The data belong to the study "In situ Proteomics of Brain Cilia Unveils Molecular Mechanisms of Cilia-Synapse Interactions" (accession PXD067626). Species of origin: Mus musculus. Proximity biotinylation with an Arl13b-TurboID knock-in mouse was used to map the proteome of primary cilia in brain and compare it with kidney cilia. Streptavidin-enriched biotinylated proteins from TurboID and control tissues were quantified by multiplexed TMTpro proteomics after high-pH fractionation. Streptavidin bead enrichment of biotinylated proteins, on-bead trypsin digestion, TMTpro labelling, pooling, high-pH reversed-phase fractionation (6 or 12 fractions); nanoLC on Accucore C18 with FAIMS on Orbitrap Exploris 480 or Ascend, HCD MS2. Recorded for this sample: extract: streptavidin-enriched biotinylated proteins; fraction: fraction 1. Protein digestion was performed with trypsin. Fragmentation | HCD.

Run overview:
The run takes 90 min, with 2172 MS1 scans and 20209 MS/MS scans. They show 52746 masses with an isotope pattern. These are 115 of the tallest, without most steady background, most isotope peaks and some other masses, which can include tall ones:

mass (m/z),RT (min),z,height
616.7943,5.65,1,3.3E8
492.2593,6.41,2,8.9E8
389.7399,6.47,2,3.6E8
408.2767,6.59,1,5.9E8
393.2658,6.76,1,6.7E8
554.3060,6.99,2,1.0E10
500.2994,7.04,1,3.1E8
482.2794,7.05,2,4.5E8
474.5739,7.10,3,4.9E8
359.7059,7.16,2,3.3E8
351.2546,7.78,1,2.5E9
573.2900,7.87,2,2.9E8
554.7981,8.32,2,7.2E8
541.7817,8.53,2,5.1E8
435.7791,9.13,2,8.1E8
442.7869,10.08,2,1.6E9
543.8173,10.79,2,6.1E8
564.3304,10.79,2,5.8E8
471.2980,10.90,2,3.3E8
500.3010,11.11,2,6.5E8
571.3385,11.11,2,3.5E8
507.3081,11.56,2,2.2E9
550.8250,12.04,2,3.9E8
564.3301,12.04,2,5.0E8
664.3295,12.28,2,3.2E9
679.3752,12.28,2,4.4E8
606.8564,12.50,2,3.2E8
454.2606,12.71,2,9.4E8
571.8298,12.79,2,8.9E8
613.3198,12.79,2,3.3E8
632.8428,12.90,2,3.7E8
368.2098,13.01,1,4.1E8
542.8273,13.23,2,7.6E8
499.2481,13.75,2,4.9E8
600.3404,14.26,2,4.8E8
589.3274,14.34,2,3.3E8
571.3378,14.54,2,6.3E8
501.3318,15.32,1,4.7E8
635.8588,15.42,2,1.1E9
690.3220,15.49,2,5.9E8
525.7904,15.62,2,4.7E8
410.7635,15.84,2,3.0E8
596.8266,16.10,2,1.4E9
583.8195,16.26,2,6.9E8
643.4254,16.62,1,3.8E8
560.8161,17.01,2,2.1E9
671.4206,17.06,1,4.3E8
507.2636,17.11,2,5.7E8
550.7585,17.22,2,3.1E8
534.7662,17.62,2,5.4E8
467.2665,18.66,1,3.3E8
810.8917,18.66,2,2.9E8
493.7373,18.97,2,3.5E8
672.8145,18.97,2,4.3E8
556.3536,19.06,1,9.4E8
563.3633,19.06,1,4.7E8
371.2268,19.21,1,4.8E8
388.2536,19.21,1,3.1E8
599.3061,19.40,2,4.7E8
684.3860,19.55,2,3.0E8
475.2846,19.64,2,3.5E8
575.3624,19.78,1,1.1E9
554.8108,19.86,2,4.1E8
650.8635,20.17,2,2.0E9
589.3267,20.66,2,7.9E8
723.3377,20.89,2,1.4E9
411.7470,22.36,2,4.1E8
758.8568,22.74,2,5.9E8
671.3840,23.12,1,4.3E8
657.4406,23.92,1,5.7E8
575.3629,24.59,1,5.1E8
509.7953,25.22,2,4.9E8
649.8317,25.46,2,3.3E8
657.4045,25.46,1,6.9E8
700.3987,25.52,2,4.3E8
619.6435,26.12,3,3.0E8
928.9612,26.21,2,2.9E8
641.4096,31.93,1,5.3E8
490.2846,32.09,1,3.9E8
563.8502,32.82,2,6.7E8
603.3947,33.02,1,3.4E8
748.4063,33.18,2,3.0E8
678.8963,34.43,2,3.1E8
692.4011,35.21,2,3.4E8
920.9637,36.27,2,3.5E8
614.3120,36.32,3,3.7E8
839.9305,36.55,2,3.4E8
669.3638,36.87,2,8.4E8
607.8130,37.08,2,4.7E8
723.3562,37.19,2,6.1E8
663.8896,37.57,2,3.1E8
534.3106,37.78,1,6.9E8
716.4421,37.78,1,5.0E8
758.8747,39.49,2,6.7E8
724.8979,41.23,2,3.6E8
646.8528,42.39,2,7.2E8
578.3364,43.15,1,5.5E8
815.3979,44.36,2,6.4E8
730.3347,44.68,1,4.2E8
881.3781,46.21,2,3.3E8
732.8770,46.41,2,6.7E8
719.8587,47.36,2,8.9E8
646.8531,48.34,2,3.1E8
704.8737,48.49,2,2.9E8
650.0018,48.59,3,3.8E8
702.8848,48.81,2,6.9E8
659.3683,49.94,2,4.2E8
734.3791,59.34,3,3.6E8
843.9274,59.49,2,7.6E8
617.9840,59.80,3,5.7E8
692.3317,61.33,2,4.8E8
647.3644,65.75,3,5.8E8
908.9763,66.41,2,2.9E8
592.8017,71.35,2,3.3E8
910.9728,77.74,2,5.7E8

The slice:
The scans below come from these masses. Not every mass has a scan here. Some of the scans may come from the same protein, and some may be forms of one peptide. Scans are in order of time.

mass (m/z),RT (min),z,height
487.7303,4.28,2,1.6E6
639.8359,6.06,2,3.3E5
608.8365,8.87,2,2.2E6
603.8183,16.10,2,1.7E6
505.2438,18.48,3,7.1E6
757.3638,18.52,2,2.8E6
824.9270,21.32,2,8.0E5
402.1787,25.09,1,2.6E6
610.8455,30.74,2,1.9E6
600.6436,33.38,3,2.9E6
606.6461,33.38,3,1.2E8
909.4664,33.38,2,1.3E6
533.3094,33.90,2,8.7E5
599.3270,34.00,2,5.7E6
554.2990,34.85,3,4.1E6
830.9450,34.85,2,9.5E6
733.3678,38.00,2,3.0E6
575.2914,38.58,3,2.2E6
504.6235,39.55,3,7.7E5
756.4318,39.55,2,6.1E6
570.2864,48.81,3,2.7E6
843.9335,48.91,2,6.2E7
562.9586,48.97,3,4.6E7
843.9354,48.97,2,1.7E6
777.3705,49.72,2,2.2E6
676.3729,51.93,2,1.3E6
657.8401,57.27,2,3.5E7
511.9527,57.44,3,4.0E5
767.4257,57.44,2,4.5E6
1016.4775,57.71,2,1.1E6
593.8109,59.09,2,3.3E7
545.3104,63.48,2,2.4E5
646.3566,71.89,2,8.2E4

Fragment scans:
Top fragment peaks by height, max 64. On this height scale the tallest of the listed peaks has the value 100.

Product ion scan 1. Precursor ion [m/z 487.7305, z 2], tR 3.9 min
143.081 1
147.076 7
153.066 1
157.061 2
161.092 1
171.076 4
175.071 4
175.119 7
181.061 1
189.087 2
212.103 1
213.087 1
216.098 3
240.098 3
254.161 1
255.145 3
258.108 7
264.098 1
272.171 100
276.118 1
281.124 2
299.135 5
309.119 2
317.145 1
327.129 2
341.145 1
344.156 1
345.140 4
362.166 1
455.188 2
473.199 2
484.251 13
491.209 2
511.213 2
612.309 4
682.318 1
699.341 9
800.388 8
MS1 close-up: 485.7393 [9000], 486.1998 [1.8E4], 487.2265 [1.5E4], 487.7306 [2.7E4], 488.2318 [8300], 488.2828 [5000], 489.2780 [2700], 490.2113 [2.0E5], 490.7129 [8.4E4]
Putative peptide: SSTSQPDPR
Confidence: confident
Source protein: Receptor expression-enhancing protein 2 (Reep2, Q8VCD6)
Marked peaks:
ion	m/z
y2+	272.171
y4+	484.251
y6+	699.341
y7+	800.388
b3-H2O+	258.108
a2+	147.076
y1+	175.119
int(TSQ-H2O)	299.135
b2+	175.071
y5+	612.309
b4-H2O+	345.140
int(ST-H2O)	171.076
int(SQ)	216.098
y2-NH3+	255.145
b2-H2O+	157.061
int(ST)	189.087
b5+	491.209
b5-H2O+	473.199
int(PD)	213.087
y2-H2O+	254.161
int(TSQ)	317.145
b3+	276.118
int(ST-CO)	161.092
y6-NH3+	682.318
int(QPD)	341.145

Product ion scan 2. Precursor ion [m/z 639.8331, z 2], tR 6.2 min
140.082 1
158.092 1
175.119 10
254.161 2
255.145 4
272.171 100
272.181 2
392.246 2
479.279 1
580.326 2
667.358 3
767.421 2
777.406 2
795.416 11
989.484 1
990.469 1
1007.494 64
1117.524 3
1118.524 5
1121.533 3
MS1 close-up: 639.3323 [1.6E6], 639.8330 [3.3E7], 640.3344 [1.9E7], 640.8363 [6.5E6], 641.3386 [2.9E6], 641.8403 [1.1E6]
Relative to scan 1, the neutral mass is about 304.21 Da heavier. The peaks in common include scan 1's y1+ and y2+. Shifted by that mass: scan 1's b2+ to 479.279, b3+ to 580.326, b5+ to 795.416.
Putative peptide: [TMTpro]-SSTSQPDPR
Confidence: confident
Source protein: Receptor expression-enhancing protein 2 (Reep2, Q8VCD6)
Marked peaks:
ion	m/z
y2+	272.171
b7+	1007.494
b5+	795.416
y1+	175.119
y2-NH3+	255.145
b4+	667.358
b3+	580.326
y2-H2O+	254.161
b1+	392.246
b5-H2O+	777.406
a5+	767.421
b7-NH3+	990.469
b7-H2O+	989.484
b2+	479.279
y1-NH3+	158.092

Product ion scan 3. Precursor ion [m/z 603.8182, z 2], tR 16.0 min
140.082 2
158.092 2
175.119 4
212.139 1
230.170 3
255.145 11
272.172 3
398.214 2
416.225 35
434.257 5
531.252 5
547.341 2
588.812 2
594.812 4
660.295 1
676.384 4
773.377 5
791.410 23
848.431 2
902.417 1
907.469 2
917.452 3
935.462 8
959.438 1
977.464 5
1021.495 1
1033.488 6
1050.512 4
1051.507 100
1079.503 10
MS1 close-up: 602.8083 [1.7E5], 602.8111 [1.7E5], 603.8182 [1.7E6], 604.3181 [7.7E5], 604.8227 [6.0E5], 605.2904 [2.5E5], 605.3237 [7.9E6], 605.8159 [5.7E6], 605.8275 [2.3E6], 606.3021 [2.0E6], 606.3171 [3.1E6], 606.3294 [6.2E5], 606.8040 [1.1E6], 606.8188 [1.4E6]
Putative peptide: [TMTpro]-ELEDGSPR
Confidence: confident
Source protein: Somatotropin (Gh1, P06880)
Marked peaks:
ion	m/z
y4+	416.225
b4+	791.410
y2-NH3+	255.145
b6+	935.462
y7+	773.377
y5+	531.252
b1+	434.257
y1+	175.119
precursor-H2O++	594.812
b3+	676.384
y2+	272.172
b6-H2O+	917.452
y4-H2O+	398.214
b5+	848.431
a6+	907.469
b2+	547.341
y1-NH3+	158.092
y6+	660.295

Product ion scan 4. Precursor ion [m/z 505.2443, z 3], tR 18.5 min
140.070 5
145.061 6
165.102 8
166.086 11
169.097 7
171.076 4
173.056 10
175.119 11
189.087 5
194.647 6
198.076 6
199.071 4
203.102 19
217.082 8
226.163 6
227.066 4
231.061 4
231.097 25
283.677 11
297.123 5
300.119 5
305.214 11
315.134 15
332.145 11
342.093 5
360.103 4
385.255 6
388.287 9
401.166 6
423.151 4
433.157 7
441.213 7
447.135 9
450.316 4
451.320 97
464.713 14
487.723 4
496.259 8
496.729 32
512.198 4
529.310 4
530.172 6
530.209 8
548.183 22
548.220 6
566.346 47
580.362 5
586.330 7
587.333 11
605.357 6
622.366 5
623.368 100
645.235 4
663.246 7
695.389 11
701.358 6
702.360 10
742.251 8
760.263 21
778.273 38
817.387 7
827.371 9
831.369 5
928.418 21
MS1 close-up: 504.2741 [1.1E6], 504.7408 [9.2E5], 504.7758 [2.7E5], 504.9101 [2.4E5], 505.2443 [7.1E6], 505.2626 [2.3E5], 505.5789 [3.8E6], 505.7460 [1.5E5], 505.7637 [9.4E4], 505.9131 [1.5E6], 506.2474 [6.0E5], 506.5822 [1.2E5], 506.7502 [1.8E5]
Putative peptide: TETSEDDLGDK[TMTpro]
Confidence: confident
Source protein: Receptor expression-enhancing protein 2 (Reep2, Q8VCD6)
Marked peaks:
ion	m/z
y3+	623.368
y1+	451.320
y2+	566.346
b7+	778.273
b2+	231.097
b7-H2O+	760.263
a2+	203.102
intact tag	305.214
y2++	283.677
b3+	332.145
int(GD)	173.056
int(SEDD)	447.135
b5-H2O+	530.209
int(SE)	217.082
int(TSED)	433.157
b6+	663.246
b5+	548.220
int(GD-CO)	145.061
b4-H2O+	401.166
y1++	226.163
y3-H2O+	605.357
int(TS)	189.087
int(EDD-H2O)	342.093
int(TS-H2O)	171.076
int(EDD)	360.103
int(DD)	231.061
b6-H2O+	645.235
int(SE-H2O)	199.071

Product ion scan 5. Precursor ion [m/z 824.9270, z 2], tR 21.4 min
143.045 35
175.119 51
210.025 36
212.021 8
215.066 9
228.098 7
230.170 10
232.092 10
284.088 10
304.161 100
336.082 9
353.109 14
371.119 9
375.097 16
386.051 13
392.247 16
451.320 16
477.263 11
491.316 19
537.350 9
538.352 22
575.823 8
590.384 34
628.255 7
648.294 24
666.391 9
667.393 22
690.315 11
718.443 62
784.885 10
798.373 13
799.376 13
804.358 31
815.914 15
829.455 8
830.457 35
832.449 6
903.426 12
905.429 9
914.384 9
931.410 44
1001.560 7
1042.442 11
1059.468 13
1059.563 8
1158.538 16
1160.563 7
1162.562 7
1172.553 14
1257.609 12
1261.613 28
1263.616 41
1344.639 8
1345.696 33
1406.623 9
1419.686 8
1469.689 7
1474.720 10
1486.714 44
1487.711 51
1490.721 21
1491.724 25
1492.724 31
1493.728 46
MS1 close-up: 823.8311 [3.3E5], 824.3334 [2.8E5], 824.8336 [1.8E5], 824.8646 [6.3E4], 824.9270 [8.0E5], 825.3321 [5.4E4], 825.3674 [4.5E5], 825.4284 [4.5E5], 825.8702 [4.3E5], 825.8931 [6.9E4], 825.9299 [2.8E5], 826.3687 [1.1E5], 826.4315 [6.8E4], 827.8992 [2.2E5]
Putative peptide: [TMTpro]-SVVQPGEGTADER
Confidence: confident
Source protein: Regulating synaptic membrane exocytosis protein 1 (Rims1, Q99NE5)
Marked peaks:
ion	m/z
y2+	304.161
b4+	718.443
y1+	175.119
y9+	931.410
b3+	590.384
b11+	1345.696
y6+	648.294
b2+	491.316
y11+	1158.538
b1+	392.247
precursor-H2O++	815.914
y10+	1059.468
y12+	1257.609
y10-NH3+	1042.442
y9-NH3+	914.384
b7+	1001.560

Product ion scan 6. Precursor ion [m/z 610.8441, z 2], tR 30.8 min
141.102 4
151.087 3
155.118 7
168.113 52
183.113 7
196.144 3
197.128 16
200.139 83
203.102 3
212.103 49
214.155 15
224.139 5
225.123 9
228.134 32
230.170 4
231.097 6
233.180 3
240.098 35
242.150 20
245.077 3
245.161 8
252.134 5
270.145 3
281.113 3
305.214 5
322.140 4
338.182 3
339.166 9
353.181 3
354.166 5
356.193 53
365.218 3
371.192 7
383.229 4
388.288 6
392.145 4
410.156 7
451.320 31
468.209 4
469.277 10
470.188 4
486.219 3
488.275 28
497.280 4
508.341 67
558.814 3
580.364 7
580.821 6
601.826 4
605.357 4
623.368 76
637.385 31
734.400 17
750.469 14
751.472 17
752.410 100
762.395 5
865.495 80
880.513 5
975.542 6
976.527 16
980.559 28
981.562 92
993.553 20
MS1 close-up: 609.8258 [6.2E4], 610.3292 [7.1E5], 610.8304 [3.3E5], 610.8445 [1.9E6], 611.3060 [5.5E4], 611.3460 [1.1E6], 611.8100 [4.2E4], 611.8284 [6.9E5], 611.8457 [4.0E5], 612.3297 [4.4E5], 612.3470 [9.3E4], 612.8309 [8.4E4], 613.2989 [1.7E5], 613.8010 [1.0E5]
Putative peptide: NIQLEDGK[TMTpro]
Confidence: confident
Source protein: Cytosolic 10-formyltetrahydrofolate dehydrogenase (Aldh1l1, Q8R0Y6)
Marked peaks:
ion	m/z
y4+	752.410
a2+	200.139
y5+	865.495
y3+	623.368
y2+	508.341
b3+	356.193
b2+	228.134
y1+	451.320
y6-H2O++	488.275
y6+	993.553
int(IQ)	242.150
y4-H2O+	734.400
y6-NH3+	976.527
int(IQ-CO)	214.155
b4+	469.277
b3-NH3+	339.166
int(QLE)	371.192
y6-H2O+	975.542
intact tag	305.214
y3-H2O+	605.357
y6++	497.280
int(QLE-H2O)	353.181
int(QLED)	486.219
b3-H2O+	338.182
int(ED)	245.077

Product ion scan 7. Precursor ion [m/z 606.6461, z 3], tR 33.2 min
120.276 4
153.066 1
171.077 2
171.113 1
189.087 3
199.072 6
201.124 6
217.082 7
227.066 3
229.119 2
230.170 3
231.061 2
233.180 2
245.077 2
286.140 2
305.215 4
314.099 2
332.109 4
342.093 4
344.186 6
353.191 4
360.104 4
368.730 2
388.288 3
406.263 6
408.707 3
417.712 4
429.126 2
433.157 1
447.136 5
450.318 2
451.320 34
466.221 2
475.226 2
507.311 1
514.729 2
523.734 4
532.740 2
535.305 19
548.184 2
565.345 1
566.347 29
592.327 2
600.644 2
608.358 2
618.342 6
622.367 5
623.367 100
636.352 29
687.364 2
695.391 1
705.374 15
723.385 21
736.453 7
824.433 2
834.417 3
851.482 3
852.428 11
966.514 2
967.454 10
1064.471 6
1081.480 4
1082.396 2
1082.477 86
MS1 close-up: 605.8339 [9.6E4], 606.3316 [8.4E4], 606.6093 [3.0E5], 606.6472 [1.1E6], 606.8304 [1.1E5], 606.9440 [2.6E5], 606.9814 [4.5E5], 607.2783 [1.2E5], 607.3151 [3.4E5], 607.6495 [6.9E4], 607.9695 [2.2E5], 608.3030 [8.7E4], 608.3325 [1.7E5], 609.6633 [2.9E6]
Relative to scan 4, the neutral mass is about 304.21 Da heavier. The peaks in common include that scan's y1+, y2+ and y3+. Moved by the same mass: scan 4's b2+ to 535.305, b3+ to 636.352, b5+ to 852.428, b6+ to 967.454, b7+ to 1082.477.
Putative peptide: [TMTpro]-TETSEDDLGDK[TMTpro]
Confidence: confident
Source protein: Receptor expression-enhancing protein 2 (Reep2, Q8VCD6)
Marked peaks:
ion	m/z
y3+	623.367
b7+	1082.477
y1+	451.320
y2+	566.347
b3+	636.352
b4+	723.385
b2+	535.305
b4-H2O+	705.374
b5+	852.428
b6+	967.454
y4+	736.453
int(SE)	217.082
int(SE-H2O)	199.072
b3-H2O+	618.342
int(DL-CO)	201.124
b7-H2O+	1064.471
b1+	406.263
int(SEDD)	447.136
int(EDD-H2O)	342.093
int(SED)	332.109
intact tag	305.215
int(EDD)	360.104
int(ED-H2O)	227.066
b5-H2O+	834.417
y5+	851.482
int(TS)	189.087
int(DD)	231.061
precursor-H2O+++	600.644
y6+	966.514
a3+	608.358
a5+	824.433
int(DLG)	286.140
int(ED)	245.077
int(TS-H2O)	171.077
y4++	368.730
int(SED-H2O)	314.099
int(DL)	229.119
a4+	695.391
int(LG)	171.113
a2+	507.311
int(TSED)	433.157

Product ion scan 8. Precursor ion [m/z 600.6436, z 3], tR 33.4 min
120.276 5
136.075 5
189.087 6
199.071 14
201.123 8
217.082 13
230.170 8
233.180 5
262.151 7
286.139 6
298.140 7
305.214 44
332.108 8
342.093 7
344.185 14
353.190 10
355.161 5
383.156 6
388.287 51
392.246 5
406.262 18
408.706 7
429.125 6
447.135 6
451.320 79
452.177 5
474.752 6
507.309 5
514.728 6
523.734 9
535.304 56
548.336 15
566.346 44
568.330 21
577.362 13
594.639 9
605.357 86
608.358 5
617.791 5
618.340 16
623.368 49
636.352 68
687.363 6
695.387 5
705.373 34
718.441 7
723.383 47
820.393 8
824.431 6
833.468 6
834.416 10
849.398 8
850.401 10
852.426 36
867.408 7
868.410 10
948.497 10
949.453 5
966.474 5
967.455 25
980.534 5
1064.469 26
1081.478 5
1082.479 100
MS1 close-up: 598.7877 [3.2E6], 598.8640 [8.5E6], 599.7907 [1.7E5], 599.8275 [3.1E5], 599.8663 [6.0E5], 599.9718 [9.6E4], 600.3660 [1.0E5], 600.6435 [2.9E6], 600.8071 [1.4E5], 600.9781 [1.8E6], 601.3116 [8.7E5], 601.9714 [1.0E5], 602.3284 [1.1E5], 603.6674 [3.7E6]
Putative peptide: not identified

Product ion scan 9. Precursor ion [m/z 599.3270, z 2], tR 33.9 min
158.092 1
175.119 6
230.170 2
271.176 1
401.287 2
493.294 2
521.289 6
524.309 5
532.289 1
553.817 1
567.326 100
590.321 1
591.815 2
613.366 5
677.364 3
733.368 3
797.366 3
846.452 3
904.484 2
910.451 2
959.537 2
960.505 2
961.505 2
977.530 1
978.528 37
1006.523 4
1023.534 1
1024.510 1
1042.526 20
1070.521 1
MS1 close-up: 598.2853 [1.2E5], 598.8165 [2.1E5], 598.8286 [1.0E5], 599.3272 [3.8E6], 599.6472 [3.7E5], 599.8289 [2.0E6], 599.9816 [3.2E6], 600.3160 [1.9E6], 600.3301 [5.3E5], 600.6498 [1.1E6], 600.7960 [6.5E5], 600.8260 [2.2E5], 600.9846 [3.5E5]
Putative peptide: [TMTpro]-TDM[Oxidation]ELLR
Confidence: probable
Source protein: Somatotropin (Gh1, P06880) (or a close relative)
Marked peaks:
ion	m/z
precursor-CH4SO++	567.326
y1+	175.119
b2+	521.289
y5-CH4SO+	613.366
b4+	797.366
y5+	677.364
b4-CH4SO+	733.368
b5-CH4SO+	846.452
y3+	401.287
a2+	493.294
b5+	910.451
b6-CH4SO+	959.537
y2-NH3+	271.176
precursor-H2O++	590.321
b6+	1023.534
y1-NH3+	158.092

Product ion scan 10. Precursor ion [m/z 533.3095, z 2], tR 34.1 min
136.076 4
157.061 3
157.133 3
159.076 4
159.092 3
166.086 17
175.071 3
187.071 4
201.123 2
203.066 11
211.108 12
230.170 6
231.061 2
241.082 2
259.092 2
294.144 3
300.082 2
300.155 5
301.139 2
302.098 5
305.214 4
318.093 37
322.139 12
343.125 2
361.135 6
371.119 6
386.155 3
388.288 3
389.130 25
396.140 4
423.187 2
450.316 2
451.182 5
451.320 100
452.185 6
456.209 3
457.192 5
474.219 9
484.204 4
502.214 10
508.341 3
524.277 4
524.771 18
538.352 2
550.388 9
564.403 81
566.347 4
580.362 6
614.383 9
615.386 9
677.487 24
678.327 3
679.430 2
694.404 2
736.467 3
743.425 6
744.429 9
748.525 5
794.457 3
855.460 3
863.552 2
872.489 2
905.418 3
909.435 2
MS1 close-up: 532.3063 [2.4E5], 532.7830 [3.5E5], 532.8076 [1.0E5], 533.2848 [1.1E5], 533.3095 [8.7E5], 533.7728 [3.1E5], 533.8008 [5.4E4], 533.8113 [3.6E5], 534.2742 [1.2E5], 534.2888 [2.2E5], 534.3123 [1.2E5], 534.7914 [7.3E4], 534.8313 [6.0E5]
Putative peptide: SDDALLK[TMTpro]
Confidence: probable
Source protein: Somatotropin (Gh1, P06880) (or a close relative)
Marked peaks:
ion	m/z
y1+	451.320
y2+	564.403
b3+	318.093
b4+	389.130
y3+	677.487
b2+	203.066
b5+	502.214
a5+	474.219
b4-H2O+	371.119
a4+	361.135
int(DDA)	302.098
int(DAL)	300.155
y4+	748.525
b5-H2O+	484.204
intact tag	305.214
int(DA)	187.071
int(DA-CO)	159.076
a2+	175.071
b3-H2O+	300.082
y5+	863.552
int(DD)	231.061

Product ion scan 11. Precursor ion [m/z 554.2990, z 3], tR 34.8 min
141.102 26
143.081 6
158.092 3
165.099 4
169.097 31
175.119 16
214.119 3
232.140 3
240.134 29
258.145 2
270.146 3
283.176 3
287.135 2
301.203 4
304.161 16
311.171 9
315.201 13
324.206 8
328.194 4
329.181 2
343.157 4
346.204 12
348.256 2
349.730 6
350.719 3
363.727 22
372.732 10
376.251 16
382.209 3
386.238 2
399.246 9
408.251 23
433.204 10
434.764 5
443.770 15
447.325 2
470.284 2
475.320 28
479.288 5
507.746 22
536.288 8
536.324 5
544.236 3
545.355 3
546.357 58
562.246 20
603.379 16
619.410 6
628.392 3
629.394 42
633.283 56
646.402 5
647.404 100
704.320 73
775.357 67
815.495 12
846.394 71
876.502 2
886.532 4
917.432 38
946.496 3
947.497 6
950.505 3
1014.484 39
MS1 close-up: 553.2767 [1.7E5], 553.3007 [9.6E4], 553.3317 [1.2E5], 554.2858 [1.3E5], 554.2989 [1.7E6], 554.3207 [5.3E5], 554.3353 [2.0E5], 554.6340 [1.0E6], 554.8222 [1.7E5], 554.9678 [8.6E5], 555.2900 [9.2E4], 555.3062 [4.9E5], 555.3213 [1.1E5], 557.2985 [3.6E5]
Putative peptide: [TMTpro]-AVATPAAAAAEEER
Confidence: confident
Source protein: Large neutral amino acids transporter small subunit 1 (Slc7a5, Q9Z127)
Marked peaks:
ion	m/z
b4+	647.404
y6+	704.320
y8+	846.394
y7+	775.357
b3+	546.357
y5+	633.283
b4-H2O+	629.394
y10+	1014.484
y9+	917.432
int(PA)	169.097
int(PAA)	240.134
b2+	475.320
int(PA-CO)	141.102
y10++	507.746
y4+	562.246
y1+	175.119
y2+	304.161
b1+	376.251
b6+	815.495
y3+	433.204
int(PAAA)	311.171
int(AA)	143.081
a4+	619.410
b7+	886.532
y1-NH3+	158.092
int(AAA)	214.119
int(PAAAA)	382.209
int(ATP)	270.146
y4-H2O+	544.236
a2+	447.325
y2-NH3+	287.135
a1+	348.256

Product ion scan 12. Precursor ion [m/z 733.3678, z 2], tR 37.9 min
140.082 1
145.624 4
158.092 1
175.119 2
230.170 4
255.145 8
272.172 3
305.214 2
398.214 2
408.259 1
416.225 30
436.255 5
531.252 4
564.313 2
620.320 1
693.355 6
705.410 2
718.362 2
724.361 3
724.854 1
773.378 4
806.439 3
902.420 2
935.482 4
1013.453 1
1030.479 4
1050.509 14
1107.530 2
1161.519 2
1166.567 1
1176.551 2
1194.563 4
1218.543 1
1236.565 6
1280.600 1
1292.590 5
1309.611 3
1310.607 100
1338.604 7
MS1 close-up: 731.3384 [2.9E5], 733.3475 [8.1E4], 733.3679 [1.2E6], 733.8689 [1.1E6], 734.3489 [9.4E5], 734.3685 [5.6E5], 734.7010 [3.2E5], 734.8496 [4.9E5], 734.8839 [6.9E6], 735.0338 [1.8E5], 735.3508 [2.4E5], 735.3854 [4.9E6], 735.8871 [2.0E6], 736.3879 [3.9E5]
Relative to scan 3, the neutral mass is about 259.10 Da heavier. Shared peaks include scan 3's y1+, y2+, y4+, y5+ and y7+. Moved by the same mass: scan 3's b1+ to 693.355 (b3+ here), b2+ to 806.439 (b4+ here), b3+ to 935.482 (b5+ here), b4+ to 1050.509 (b6+ here), b5+ to 1107.530 (b7+ here).
Putative peptide: [TMTpro]-MQELEDGSPR
Confidence: confident
Source protein: Somatotropin (Gh1, P06880)
Marked peaks:
ion	m/z
y4+	416.225
b6+	1050.509
y2-NH3+	255.145
b3+	693.355
b1+	436.255
b8+	1194.563
y5+	531.252
y7+	773.378
y9+	1030.479
b5+	935.482
b4+	806.439
precursor-H2O++	724.361
y2+	272.172
y1+	175.119
y4-H2O+	398.214
b2+	564.313
b8-H2O+	1176.551
b7+	1107.530
intact tag	305.214
y8+	902.420
y1-NH3+	158.092
a8+	1166.567
a1+	408.259
y9-NH3+	1013.453
precursor-NH3++	724.854

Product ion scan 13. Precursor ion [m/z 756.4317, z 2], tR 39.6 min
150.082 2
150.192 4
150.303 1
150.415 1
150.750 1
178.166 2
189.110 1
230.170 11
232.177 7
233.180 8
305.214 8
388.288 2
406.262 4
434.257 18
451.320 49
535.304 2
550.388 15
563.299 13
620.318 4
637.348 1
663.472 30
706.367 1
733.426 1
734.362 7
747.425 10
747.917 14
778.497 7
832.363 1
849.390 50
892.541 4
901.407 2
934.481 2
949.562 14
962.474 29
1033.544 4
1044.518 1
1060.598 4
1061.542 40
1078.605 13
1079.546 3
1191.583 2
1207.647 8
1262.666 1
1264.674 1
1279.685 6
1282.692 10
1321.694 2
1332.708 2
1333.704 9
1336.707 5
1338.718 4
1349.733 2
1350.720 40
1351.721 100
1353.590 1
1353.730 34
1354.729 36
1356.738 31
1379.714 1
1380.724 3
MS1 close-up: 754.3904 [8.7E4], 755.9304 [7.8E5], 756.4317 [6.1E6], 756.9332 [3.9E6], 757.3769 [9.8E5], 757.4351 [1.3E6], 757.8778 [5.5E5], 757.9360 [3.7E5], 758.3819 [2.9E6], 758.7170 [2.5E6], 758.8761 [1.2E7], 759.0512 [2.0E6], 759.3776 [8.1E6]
Putative peptide: [TMTpro]-EEGNDLVK[TMTpro]
Confidence: confident
Source protein: Isoform 2 of Mitochondrial import receptor subunit TOM34 (Tomm34, Q9CYG7-2) (or a close relative)
Marked peaks:
ion	m/z
b5+	849.390
y1+	451.320
b7+	1061.542
y3+	663.472
b6+	962.474
b1+	434.257
y2+	550.388
y6+	949.562
precursor-NH3++	747.917
y7+	1078.605
b2+	563.299
precursor-H2O++	747.425
intact tag	305.214
b4+	734.362
y4+	778.497
a7+	1033.544
a1+	406.262
y7-H2O+	1060.598
b3+	620.318
y5+	892.541
a6+	934.481
a2+	535.304
b7-NH3+	1044.518
b5-NH3+	832.363
a4+	706.367

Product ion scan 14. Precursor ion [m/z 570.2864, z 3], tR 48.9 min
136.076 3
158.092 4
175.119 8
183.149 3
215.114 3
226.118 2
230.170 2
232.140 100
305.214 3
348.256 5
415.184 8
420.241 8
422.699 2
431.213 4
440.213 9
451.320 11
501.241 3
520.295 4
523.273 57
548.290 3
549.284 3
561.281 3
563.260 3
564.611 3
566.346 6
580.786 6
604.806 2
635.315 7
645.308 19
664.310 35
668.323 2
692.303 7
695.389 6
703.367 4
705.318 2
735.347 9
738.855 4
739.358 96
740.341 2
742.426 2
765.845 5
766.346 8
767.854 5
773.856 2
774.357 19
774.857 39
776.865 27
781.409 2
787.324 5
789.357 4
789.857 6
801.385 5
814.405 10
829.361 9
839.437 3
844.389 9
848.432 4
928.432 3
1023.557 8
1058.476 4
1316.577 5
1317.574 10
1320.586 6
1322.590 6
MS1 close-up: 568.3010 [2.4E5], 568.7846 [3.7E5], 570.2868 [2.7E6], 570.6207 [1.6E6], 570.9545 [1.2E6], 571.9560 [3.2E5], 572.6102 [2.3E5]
Putative peptide: [TMTpro]-DEDALPLQGPDGR, carrying a sodium ion in place of a proton (+21.982 Da) at an undetermined site
Confidence: probable
Source protein: Receptor expression-enhancing protein 2 (Reep2, Q8VCD6)
Marked peaks:
ion	m/z
y2+	232.140
y10++	523.273
b3+	664.310
y12++	645.308
b4+	735.347
y8-NH3+	844.389
b1+	420.241
y1+	175.119
y11++	580.786
y8++	431.213
y1-NH3+	158.092
b5+	848.432
intact tag	305.214
b2+	549.284
precursor-NH3+++	564.611
y2-NH3+	215.114
y8-NH3++	422.699

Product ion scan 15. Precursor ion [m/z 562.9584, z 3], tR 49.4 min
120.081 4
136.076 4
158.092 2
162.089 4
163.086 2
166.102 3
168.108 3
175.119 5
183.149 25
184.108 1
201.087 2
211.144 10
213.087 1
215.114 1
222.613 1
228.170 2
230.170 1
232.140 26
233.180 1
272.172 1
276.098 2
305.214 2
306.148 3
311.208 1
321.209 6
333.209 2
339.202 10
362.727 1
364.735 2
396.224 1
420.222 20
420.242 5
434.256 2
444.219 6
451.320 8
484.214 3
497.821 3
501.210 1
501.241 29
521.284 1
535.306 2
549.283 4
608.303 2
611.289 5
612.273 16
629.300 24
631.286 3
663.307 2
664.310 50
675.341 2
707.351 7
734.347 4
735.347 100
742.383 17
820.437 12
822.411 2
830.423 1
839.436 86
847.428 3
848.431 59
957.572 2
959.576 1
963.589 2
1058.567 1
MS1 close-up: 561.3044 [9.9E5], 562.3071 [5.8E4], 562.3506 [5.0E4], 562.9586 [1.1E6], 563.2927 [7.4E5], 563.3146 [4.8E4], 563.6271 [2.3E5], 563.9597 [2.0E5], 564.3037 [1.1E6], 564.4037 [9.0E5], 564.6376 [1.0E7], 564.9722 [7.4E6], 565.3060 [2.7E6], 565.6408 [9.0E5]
Relative to scan 14, this peptide measures about 21.98 Da lighter. The peaks in common include scan 14's b1+, b2+, b3+, b4+, b5+, y1+ and y2+. Moved by the same mass, divided by the ion's charge: scan 14's y8++ to 420.222.
Putative peptide: [TMTpro]-DEDALPLQGPDGR
Confidence: confident
Source protein: Receptor expression-enhancing protein 2 (Reep2, Q8VCD6)
Marked peaks:
ion	m/z
b4+	735.347
y8+	839.436
b5+	848.431
b3+	664.310
y5+	501.241
y2+	232.140
int(LP-CO)	183.149
y6+	629.300
y8++	420.222
y7+	742.383
y6-NH3+	612.273
a5+	820.437
int(LP)	211.144
int(PLQ)	339.202
a4+	707.351
y4+	444.219
y6-H2O+	611.289
b1+	420.242
y1+	175.119
b2+	549.283
y6-H2O++	306.148
y5-NH3+	484.214
y8-NH3+	822.411
int(PLQGPD)	608.303
intact tag	305.214
y1-NH3+	158.092
b7+	1058.567
b5-H2O+	830.423
int(PLQG)	396.224
a2+	521.284
y2-NH3+	215.114
y4++	222.613
int(PD)	213.087

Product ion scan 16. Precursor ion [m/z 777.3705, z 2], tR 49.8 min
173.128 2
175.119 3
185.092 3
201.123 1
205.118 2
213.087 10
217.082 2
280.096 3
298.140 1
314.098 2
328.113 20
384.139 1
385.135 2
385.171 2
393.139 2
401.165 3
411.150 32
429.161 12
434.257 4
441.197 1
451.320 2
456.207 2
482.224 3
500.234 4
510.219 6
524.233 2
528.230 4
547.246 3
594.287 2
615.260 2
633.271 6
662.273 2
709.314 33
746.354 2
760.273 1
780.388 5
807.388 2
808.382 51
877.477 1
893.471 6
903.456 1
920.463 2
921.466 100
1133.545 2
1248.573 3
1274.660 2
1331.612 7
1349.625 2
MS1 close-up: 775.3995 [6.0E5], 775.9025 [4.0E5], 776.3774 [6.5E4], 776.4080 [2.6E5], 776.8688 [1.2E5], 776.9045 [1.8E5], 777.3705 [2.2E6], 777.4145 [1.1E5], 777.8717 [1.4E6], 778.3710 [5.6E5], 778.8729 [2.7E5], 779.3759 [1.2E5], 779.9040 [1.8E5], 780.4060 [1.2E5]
Putative peptide: [TMTpro]-EC[Carbamidomethyl]DVLPDDTVS
Confidence: confident
Source protein: Cytosolic 10-formyltetrahydrofolate dehydrogenase (Aldh1l1, Q8R0Y6)
Marked peaks:
ion	m/z
b5+	921.466
b4+	808.382
b3+	709.314
int(PDD)	328.113
int(PDDT)	429.161
int(PD)	213.087
b9-H2O+	1331.612
a5+	893.471
y6+	633.271
a4+	780.388
b1+	434.257
int(PDDTV)	528.230
b8+	1248.573
int(PD-CO)	185.092
int(TV-CO)	173.128
b9+	1349.625
b7+	1133.545
y6-H2O+	615.260
y2+	205.118
int(DT)	217.082
b2+	594.287
y7+	746.354
b5-H2O+	903.456
int(LPDD)	441.197
int(TV)	201.123

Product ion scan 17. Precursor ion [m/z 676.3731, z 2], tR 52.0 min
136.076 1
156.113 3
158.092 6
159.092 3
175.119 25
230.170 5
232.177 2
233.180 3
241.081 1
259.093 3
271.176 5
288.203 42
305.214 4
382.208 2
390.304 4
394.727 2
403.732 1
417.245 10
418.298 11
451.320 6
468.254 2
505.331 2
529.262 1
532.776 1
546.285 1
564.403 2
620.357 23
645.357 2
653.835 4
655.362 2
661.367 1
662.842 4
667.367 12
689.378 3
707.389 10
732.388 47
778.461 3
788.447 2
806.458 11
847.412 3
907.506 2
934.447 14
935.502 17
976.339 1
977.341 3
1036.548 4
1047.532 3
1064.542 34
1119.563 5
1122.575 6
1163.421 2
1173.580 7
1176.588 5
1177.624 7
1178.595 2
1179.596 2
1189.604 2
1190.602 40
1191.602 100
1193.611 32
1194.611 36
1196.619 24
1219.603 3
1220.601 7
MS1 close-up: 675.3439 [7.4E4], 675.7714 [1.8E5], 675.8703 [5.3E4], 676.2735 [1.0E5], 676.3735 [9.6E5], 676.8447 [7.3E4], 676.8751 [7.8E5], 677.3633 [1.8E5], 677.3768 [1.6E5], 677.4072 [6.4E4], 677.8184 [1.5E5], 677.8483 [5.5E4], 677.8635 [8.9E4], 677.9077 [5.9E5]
Putative peptide: [TMTpro]-LSDSVEELR
Confidence: confident
Source protein: Isoform 2 of Mitochondrial import receptor subunit TOM34 (Tomm34, Q9CYG7-2)
Marked peaks:
ion	m/z
y6+	732.388
y2+	288.203
b7+	1064.542
y1+	175.119
b3+	620.357
b6+	935.502
y8+	934.447
precursor-H2O++	667.367
b1+	418.298
b5+	806.458
y3+	417.245
b4+	707.389
b8+	1177.624
y1-NH3+	158.092
y2-NH3+	271.176
intact tag	305.214
a1+	390.304
a7+	1036.548
y7+	847.412
b4-H2O+	689.378
int(EE)	259.093
a5+	778.461
b2+	505.331
a6+	907.506
b5-H2O+	788.447
y5+	645.357
y4-NH3+	529.262
y4+	546.285
int(EE-H2O)	241.081

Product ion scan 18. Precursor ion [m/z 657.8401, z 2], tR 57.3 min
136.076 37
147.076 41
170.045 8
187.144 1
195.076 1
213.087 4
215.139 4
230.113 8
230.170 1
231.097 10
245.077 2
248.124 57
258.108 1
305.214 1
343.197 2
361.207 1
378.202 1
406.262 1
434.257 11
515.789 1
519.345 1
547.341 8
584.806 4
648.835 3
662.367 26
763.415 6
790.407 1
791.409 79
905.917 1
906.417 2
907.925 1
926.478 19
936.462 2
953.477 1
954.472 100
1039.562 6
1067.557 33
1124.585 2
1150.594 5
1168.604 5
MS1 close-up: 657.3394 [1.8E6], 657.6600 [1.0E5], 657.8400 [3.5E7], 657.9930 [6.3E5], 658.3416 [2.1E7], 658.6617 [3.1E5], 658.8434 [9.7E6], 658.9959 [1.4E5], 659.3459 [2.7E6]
Putative peptide: [TMTpro]-EIDEYITQ
Confidence: confident
Source protein: Receptor expression-enhancing protein 2 (Reep2, Q8VCD6)
Marked peaks:
ion	m/z
b5+	954.472
b4+	791.409
y2+	248.124
y1+	147.076
immonium Y	136.076
b6+	1067.557
b3+	662.367
a5+	926.478
b1+	434.257
y2-NH3+	231.097
y2-H2O+	230.113
b2+	547.341
a4+	763.415
a6+	1039.562
b7+	1168.604
b7-H2O+	1150.594
int(IT)	215.139
precursor-H2O++	648.835
b5-H2O+	936.462
y3-H2O+	343.197
int(DE)	245.077
a1+	406.262
a2+	519.345
y3+	361.207
int(YIT)	378.202
intact tag	305.214
int(IT-CO)	187.144

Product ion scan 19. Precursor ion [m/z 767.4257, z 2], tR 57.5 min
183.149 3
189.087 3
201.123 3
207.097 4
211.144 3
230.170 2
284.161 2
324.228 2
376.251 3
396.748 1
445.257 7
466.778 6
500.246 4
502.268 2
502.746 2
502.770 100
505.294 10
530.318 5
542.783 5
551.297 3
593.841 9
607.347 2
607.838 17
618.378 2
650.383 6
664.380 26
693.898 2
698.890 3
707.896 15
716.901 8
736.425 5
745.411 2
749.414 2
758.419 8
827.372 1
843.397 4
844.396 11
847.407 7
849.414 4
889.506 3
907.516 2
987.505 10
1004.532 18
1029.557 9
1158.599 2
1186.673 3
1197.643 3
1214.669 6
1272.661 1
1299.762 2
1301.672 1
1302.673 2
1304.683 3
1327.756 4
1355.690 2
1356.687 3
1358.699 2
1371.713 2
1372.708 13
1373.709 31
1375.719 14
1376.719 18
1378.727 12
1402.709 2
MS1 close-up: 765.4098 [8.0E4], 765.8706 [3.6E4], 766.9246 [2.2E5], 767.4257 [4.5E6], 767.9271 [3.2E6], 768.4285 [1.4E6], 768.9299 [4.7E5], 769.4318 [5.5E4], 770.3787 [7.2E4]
Putative peptide: [TMTpro]-AELRDDPIIST
Confidence: confident
Source protein: 26S proteasome non-ATPase regulatory subunit 11 (Psmd11, Q8BG32)
Marked peaks:
ion	m/z
b6++	502.770
b9++	664.380
b6+	1004.532
b8++	607.838
b10++	707.896
b2+	505.294
b6-NH3+	987.505
y9+	1029.557
precursor-H2O++	758.419
b5++	445.257
b8+	1214.669
y5+	530.318
b7-NH3++	542.783
int(LRDD)	500.246
y2+	207.097
b9+	1327.756
a8+	1186.673
b8-NH3+	1197.643
int(PI-CO)	183.149
b7++	551.297
b10-H2O++	698.890
int(PI)	211.144
b5+	889.506
int(IS)	201.123
y2-H2O+	189.087
b1+	376.251
int(PII)	324.228
b3+	618.378
y10+	1158.599
a9+	1299.762

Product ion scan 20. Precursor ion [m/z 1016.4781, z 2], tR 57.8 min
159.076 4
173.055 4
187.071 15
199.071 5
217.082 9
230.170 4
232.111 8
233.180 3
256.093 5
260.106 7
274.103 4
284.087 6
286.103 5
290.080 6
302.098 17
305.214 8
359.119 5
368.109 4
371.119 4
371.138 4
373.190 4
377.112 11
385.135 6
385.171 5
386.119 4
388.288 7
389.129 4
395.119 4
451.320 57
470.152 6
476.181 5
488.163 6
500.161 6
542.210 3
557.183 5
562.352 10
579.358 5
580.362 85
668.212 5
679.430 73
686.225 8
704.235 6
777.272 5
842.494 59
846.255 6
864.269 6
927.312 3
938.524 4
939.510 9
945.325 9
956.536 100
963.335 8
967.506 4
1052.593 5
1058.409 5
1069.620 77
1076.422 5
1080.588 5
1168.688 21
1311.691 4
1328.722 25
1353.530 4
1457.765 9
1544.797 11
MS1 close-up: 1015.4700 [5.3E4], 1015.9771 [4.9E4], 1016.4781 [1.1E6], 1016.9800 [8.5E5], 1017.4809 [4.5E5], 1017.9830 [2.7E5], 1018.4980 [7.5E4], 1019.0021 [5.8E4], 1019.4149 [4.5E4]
Putative peptide: GEDGESEC[Carbamidomethyl]VINYVEK[TMTpro]
Confidence: confident
Source protein: Cytosolic 10-formyltetrahydrofolate dehydrogenase (Aldh1l1, Q8R0Y6)
Marked peaks:
ion	m/z
y5+	956.536
y2+	580.362
y6+	1069.620
y3+	679.430
y4+	842.494
y1+	451.320
y8+	1328.722
y7+	1168.688
b3+	302.098
b2+	187.071
int(SEC[Carbamidomethyl])	377.112
y10+	1544.797
y2-H2O+	562.352
y9+	1457.765
b9-H2O+	945.325
y5-NH3+	939.510
int(ES)	217.082
b7-H2O+	686.225
b9+	963.335
int(C[Carbamidomethyl]V-CO)	232.111
intact tag	305.214
int(C[Carbamidomethyl]V)	260.106
b7+	704.235
b3-H2O+	284.087
b8+	864.269
b5-H2O+	470.152
b5+	488.163
int(EC[Carbamidomethyl])	290.080
b8-H2O+	846.255
y6-NH3+	1052.593
int(ES-H2O)	199.071
int(SEC[Carbamidomethyl]V)	476.181
b10-H2O+	1058.409
b6-H2O+	557.183
b4+	359.119
b10+	1076.422
int(DGES)	389.129
a3+	274.103
a2+	159.076
b12+	1353.530
int(C[Carbamidomethyl]VI)	373.190
int(DG)	173.055
y5-H2O+	938.524
y8-NH3+	1311.691

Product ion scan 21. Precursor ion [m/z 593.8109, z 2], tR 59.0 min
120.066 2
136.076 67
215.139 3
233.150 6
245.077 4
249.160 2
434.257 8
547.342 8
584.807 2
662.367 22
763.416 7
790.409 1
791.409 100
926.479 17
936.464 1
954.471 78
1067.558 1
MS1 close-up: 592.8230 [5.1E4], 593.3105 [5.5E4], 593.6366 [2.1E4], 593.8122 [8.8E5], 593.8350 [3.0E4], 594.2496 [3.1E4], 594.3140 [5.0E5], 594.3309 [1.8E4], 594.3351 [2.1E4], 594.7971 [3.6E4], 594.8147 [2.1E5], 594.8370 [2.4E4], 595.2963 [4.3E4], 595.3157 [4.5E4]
Compared with scan 18, this peptide measures about 128.06 Da lighter. Recurring here: scan 18's b1+, b2+, b3+, b4+, b5+ and b6+. Shifted by that mass: that scan's y2+ to 120.066 (y1+ here), y3+ to 233.150 (y2+ here).
Putative peptide: [TMTpro]-EIDEYIT
Confidence: confident
Source protein: Receptor expression-enhancing protein 2 (Reep2, Q8VCD6)
Marked peaks:
ion	m/z
b4+	791.409
b5+	954.471
immonium Y	136.076
b3+	662.367
a5+	926.479
b1+	434.257
b2+	547.342
a4+	763.416
y2+	233.150
int(DE)	245.077
y2-H2O+	215.139
y1+	120.066
precursor-H2O++	584.807
b6+	1067.558
b5-H2O+	936.464

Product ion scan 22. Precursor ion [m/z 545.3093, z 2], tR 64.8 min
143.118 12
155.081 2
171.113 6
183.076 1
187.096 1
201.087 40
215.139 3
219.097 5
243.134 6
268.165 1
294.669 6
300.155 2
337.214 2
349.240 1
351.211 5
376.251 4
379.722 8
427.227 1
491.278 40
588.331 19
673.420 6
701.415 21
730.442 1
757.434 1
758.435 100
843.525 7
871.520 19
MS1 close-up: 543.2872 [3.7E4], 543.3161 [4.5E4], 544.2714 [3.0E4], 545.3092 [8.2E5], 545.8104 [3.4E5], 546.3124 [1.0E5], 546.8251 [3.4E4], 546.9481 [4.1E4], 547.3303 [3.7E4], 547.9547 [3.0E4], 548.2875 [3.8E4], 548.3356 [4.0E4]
Putative peptide: [TMTpro]-ADPLGLEA
Confidence: confident
Source protein: Cytosolic 10-formyltetrahydrofolate dehydrogenase (Aldh1l1, Q8R0Y6)
Marked peaks:
ion	m/z
b5+	758.435
b2+	491.278
y2-H2O+	201.087
b4+	701.415
b3+	588.331
b6+	871.520
int(LG-CO)	143.118
a6+	843.525
a4+	673.420
int(LG)	171.113
int(LE)	243.134
y2+	219.097
b1+	376.251
int(LE-CO)	215.139
int(GLE)	300.155
int(PLG)	268.165
a5+	730.442

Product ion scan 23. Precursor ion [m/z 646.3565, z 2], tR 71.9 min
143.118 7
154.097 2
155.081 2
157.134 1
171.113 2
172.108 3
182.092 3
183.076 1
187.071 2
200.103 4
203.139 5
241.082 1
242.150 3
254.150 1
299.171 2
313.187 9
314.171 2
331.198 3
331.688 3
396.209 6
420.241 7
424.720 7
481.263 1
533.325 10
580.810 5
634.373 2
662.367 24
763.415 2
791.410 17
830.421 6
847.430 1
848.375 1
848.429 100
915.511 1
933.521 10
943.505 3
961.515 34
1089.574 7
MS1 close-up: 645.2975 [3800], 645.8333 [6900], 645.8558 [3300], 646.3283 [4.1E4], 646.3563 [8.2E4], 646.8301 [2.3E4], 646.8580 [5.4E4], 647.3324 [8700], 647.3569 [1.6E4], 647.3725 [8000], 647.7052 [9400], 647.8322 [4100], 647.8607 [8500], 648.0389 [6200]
Putative peptide: [TMTpro]-DLEEGIQAL
Confidence: confident
Source protein: Somatotropin (Gh1, P06880)
Marked peaks:
ion	m/z
b5+	848.429
b6+	961.515
b3+	662.367
b4+	791.410
b2+	533.325
a6+	933.521
y3-H2O+	313.187
b1+	420.241
int(GI-CO)	143.118
b7+	1089.574
b5-H2O+	830.421
y2+	203.139
int(QA)	200.103
int(IQ)	242.150
b6-H2O+	943.505
int(QA-CO)	172.108
y3+	331.198
int(GI)	171.113
y3-NH3+	314.171
a4+	763.415
a3+	634.373
int(GIQ)	299.171
int(EG)	187.071

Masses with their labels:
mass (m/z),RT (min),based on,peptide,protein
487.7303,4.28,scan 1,SSTSQPDPR,Reep2
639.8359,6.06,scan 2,[TMTpro]-SSTSQPDPR,Reep2
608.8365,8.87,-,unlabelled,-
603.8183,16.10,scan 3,[TMTpro]-ELEDGSPR,Gh1
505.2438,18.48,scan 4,TETSEDDLGDK[TMTpro],Reep2
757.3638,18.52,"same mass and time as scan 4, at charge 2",TETSEDDLGDK[TMTpro],Reep2
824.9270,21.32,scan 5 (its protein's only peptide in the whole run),[TMTpro]-SVVQPGEGTADER,Rims1 (rests on one peptide)
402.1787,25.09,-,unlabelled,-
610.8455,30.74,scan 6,NIQLEDGK[TMTpro],Aldh1l1
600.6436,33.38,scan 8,unlabelled,-
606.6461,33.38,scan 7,[TMTpro]-TETSEDDLGDK[TMTpro],Reep2
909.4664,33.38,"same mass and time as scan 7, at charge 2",[TMTpro]-TETSEDDLGDK[TMTpro],Reep2
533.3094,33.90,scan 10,SDDALLK[TMTpro],Gh1 (or a close relative)
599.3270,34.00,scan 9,[TMTpro]-TDM[Oxidation]ELLR,Gh1 (or a close relative)
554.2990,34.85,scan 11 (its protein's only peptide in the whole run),[TMTpro]-AVATPAAAAAEEER,Slc7a5 (rests on one peptide)
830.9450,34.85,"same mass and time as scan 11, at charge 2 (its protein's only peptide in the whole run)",[TMTpro]-AVATPAAAAAEEER,Slc7a5 (rests on one peptide)
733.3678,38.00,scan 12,[TMTpro]-MQELEDGSPR,Gh1
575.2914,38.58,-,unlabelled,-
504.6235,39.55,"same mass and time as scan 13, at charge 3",[TMTpro]-EEGNDLVK[TMTpro],Tomm34 (or a close relative)
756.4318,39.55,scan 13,[TMTpro]-EEGNDLVK[TMTpro],Tomm34 (or a close relative)
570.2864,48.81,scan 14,"[TMTpro]-DEDALPLQGPDGR, carrying a sodium ion in place of a proton (+21.982 Da) at an undetermined site",Reep2
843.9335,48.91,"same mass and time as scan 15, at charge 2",[TMTpro]-DEDALPLQGPDGR,Reep2
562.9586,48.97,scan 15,[TMTpro]-DEDALPLQGPDGR,Reep2
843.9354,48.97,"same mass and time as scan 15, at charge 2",[TMTpro]-DEDALPLQGPDGR,Reep2
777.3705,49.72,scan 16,[TMTpro]-EC[Carbamidomethyl]DVLPDDTVS,Aldh1l1
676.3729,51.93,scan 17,[TMTpro]-LSDSVEELR,Tomm34
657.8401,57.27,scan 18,[TMTpro]-EIDEYITQ,Reep2
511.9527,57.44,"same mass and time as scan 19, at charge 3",[TMTpro]-AELRDDPIIST,Psmd11
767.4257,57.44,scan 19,[TMTpro]-AELRDDPIIST,Psmd11
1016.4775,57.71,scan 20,GEDGESEC[Carbamidomethyl]VINYVEK[TMTpro],Aldh1l1
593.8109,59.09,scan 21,[TMTpro]-EIDEYIT,Reep2
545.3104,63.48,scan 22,[TMTpro]-ADPLGLEA,Aldh1l1
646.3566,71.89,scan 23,[TMTpro]-DLEEGIQAL,Gh1

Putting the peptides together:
- Scans 1, 2, 4, 7, 14, 15, 18 and 21: 5 peptides of Receptor expression-enhancing protein 2 (Reep2, Q8VCD6). These scans cover residues 102-109, 161-173 and 198-217 of its 254 residues.
- Scans 3, 9, 10, 12 and 23: 5 peptides of Somatotropin (Gh1, P06880). These scans cover residues 96-102, 140-158 and 176-182 of its 216 residues. 2 of the peptides could also come from a close relative.
- Scans 6, 16, 20 and 22: 4 peptides of Cytosolic 10-formyltetrahydrofolate dehydrogenase (Aldh1l1, Q8R0Y6). These scans cover residues 39-46, 151-161, 291-298 and 397-411 of its 902 residues.
- Scans 13 and 17: 2 peptides of Isoform 2 of Mitochondrial import receptor subunit TOM34 (Tomm34, Q9CYG7-2). These scans cover residues 5-13 and 198-205 of its 309 residues. 1 of the peptides could also come from a close relative.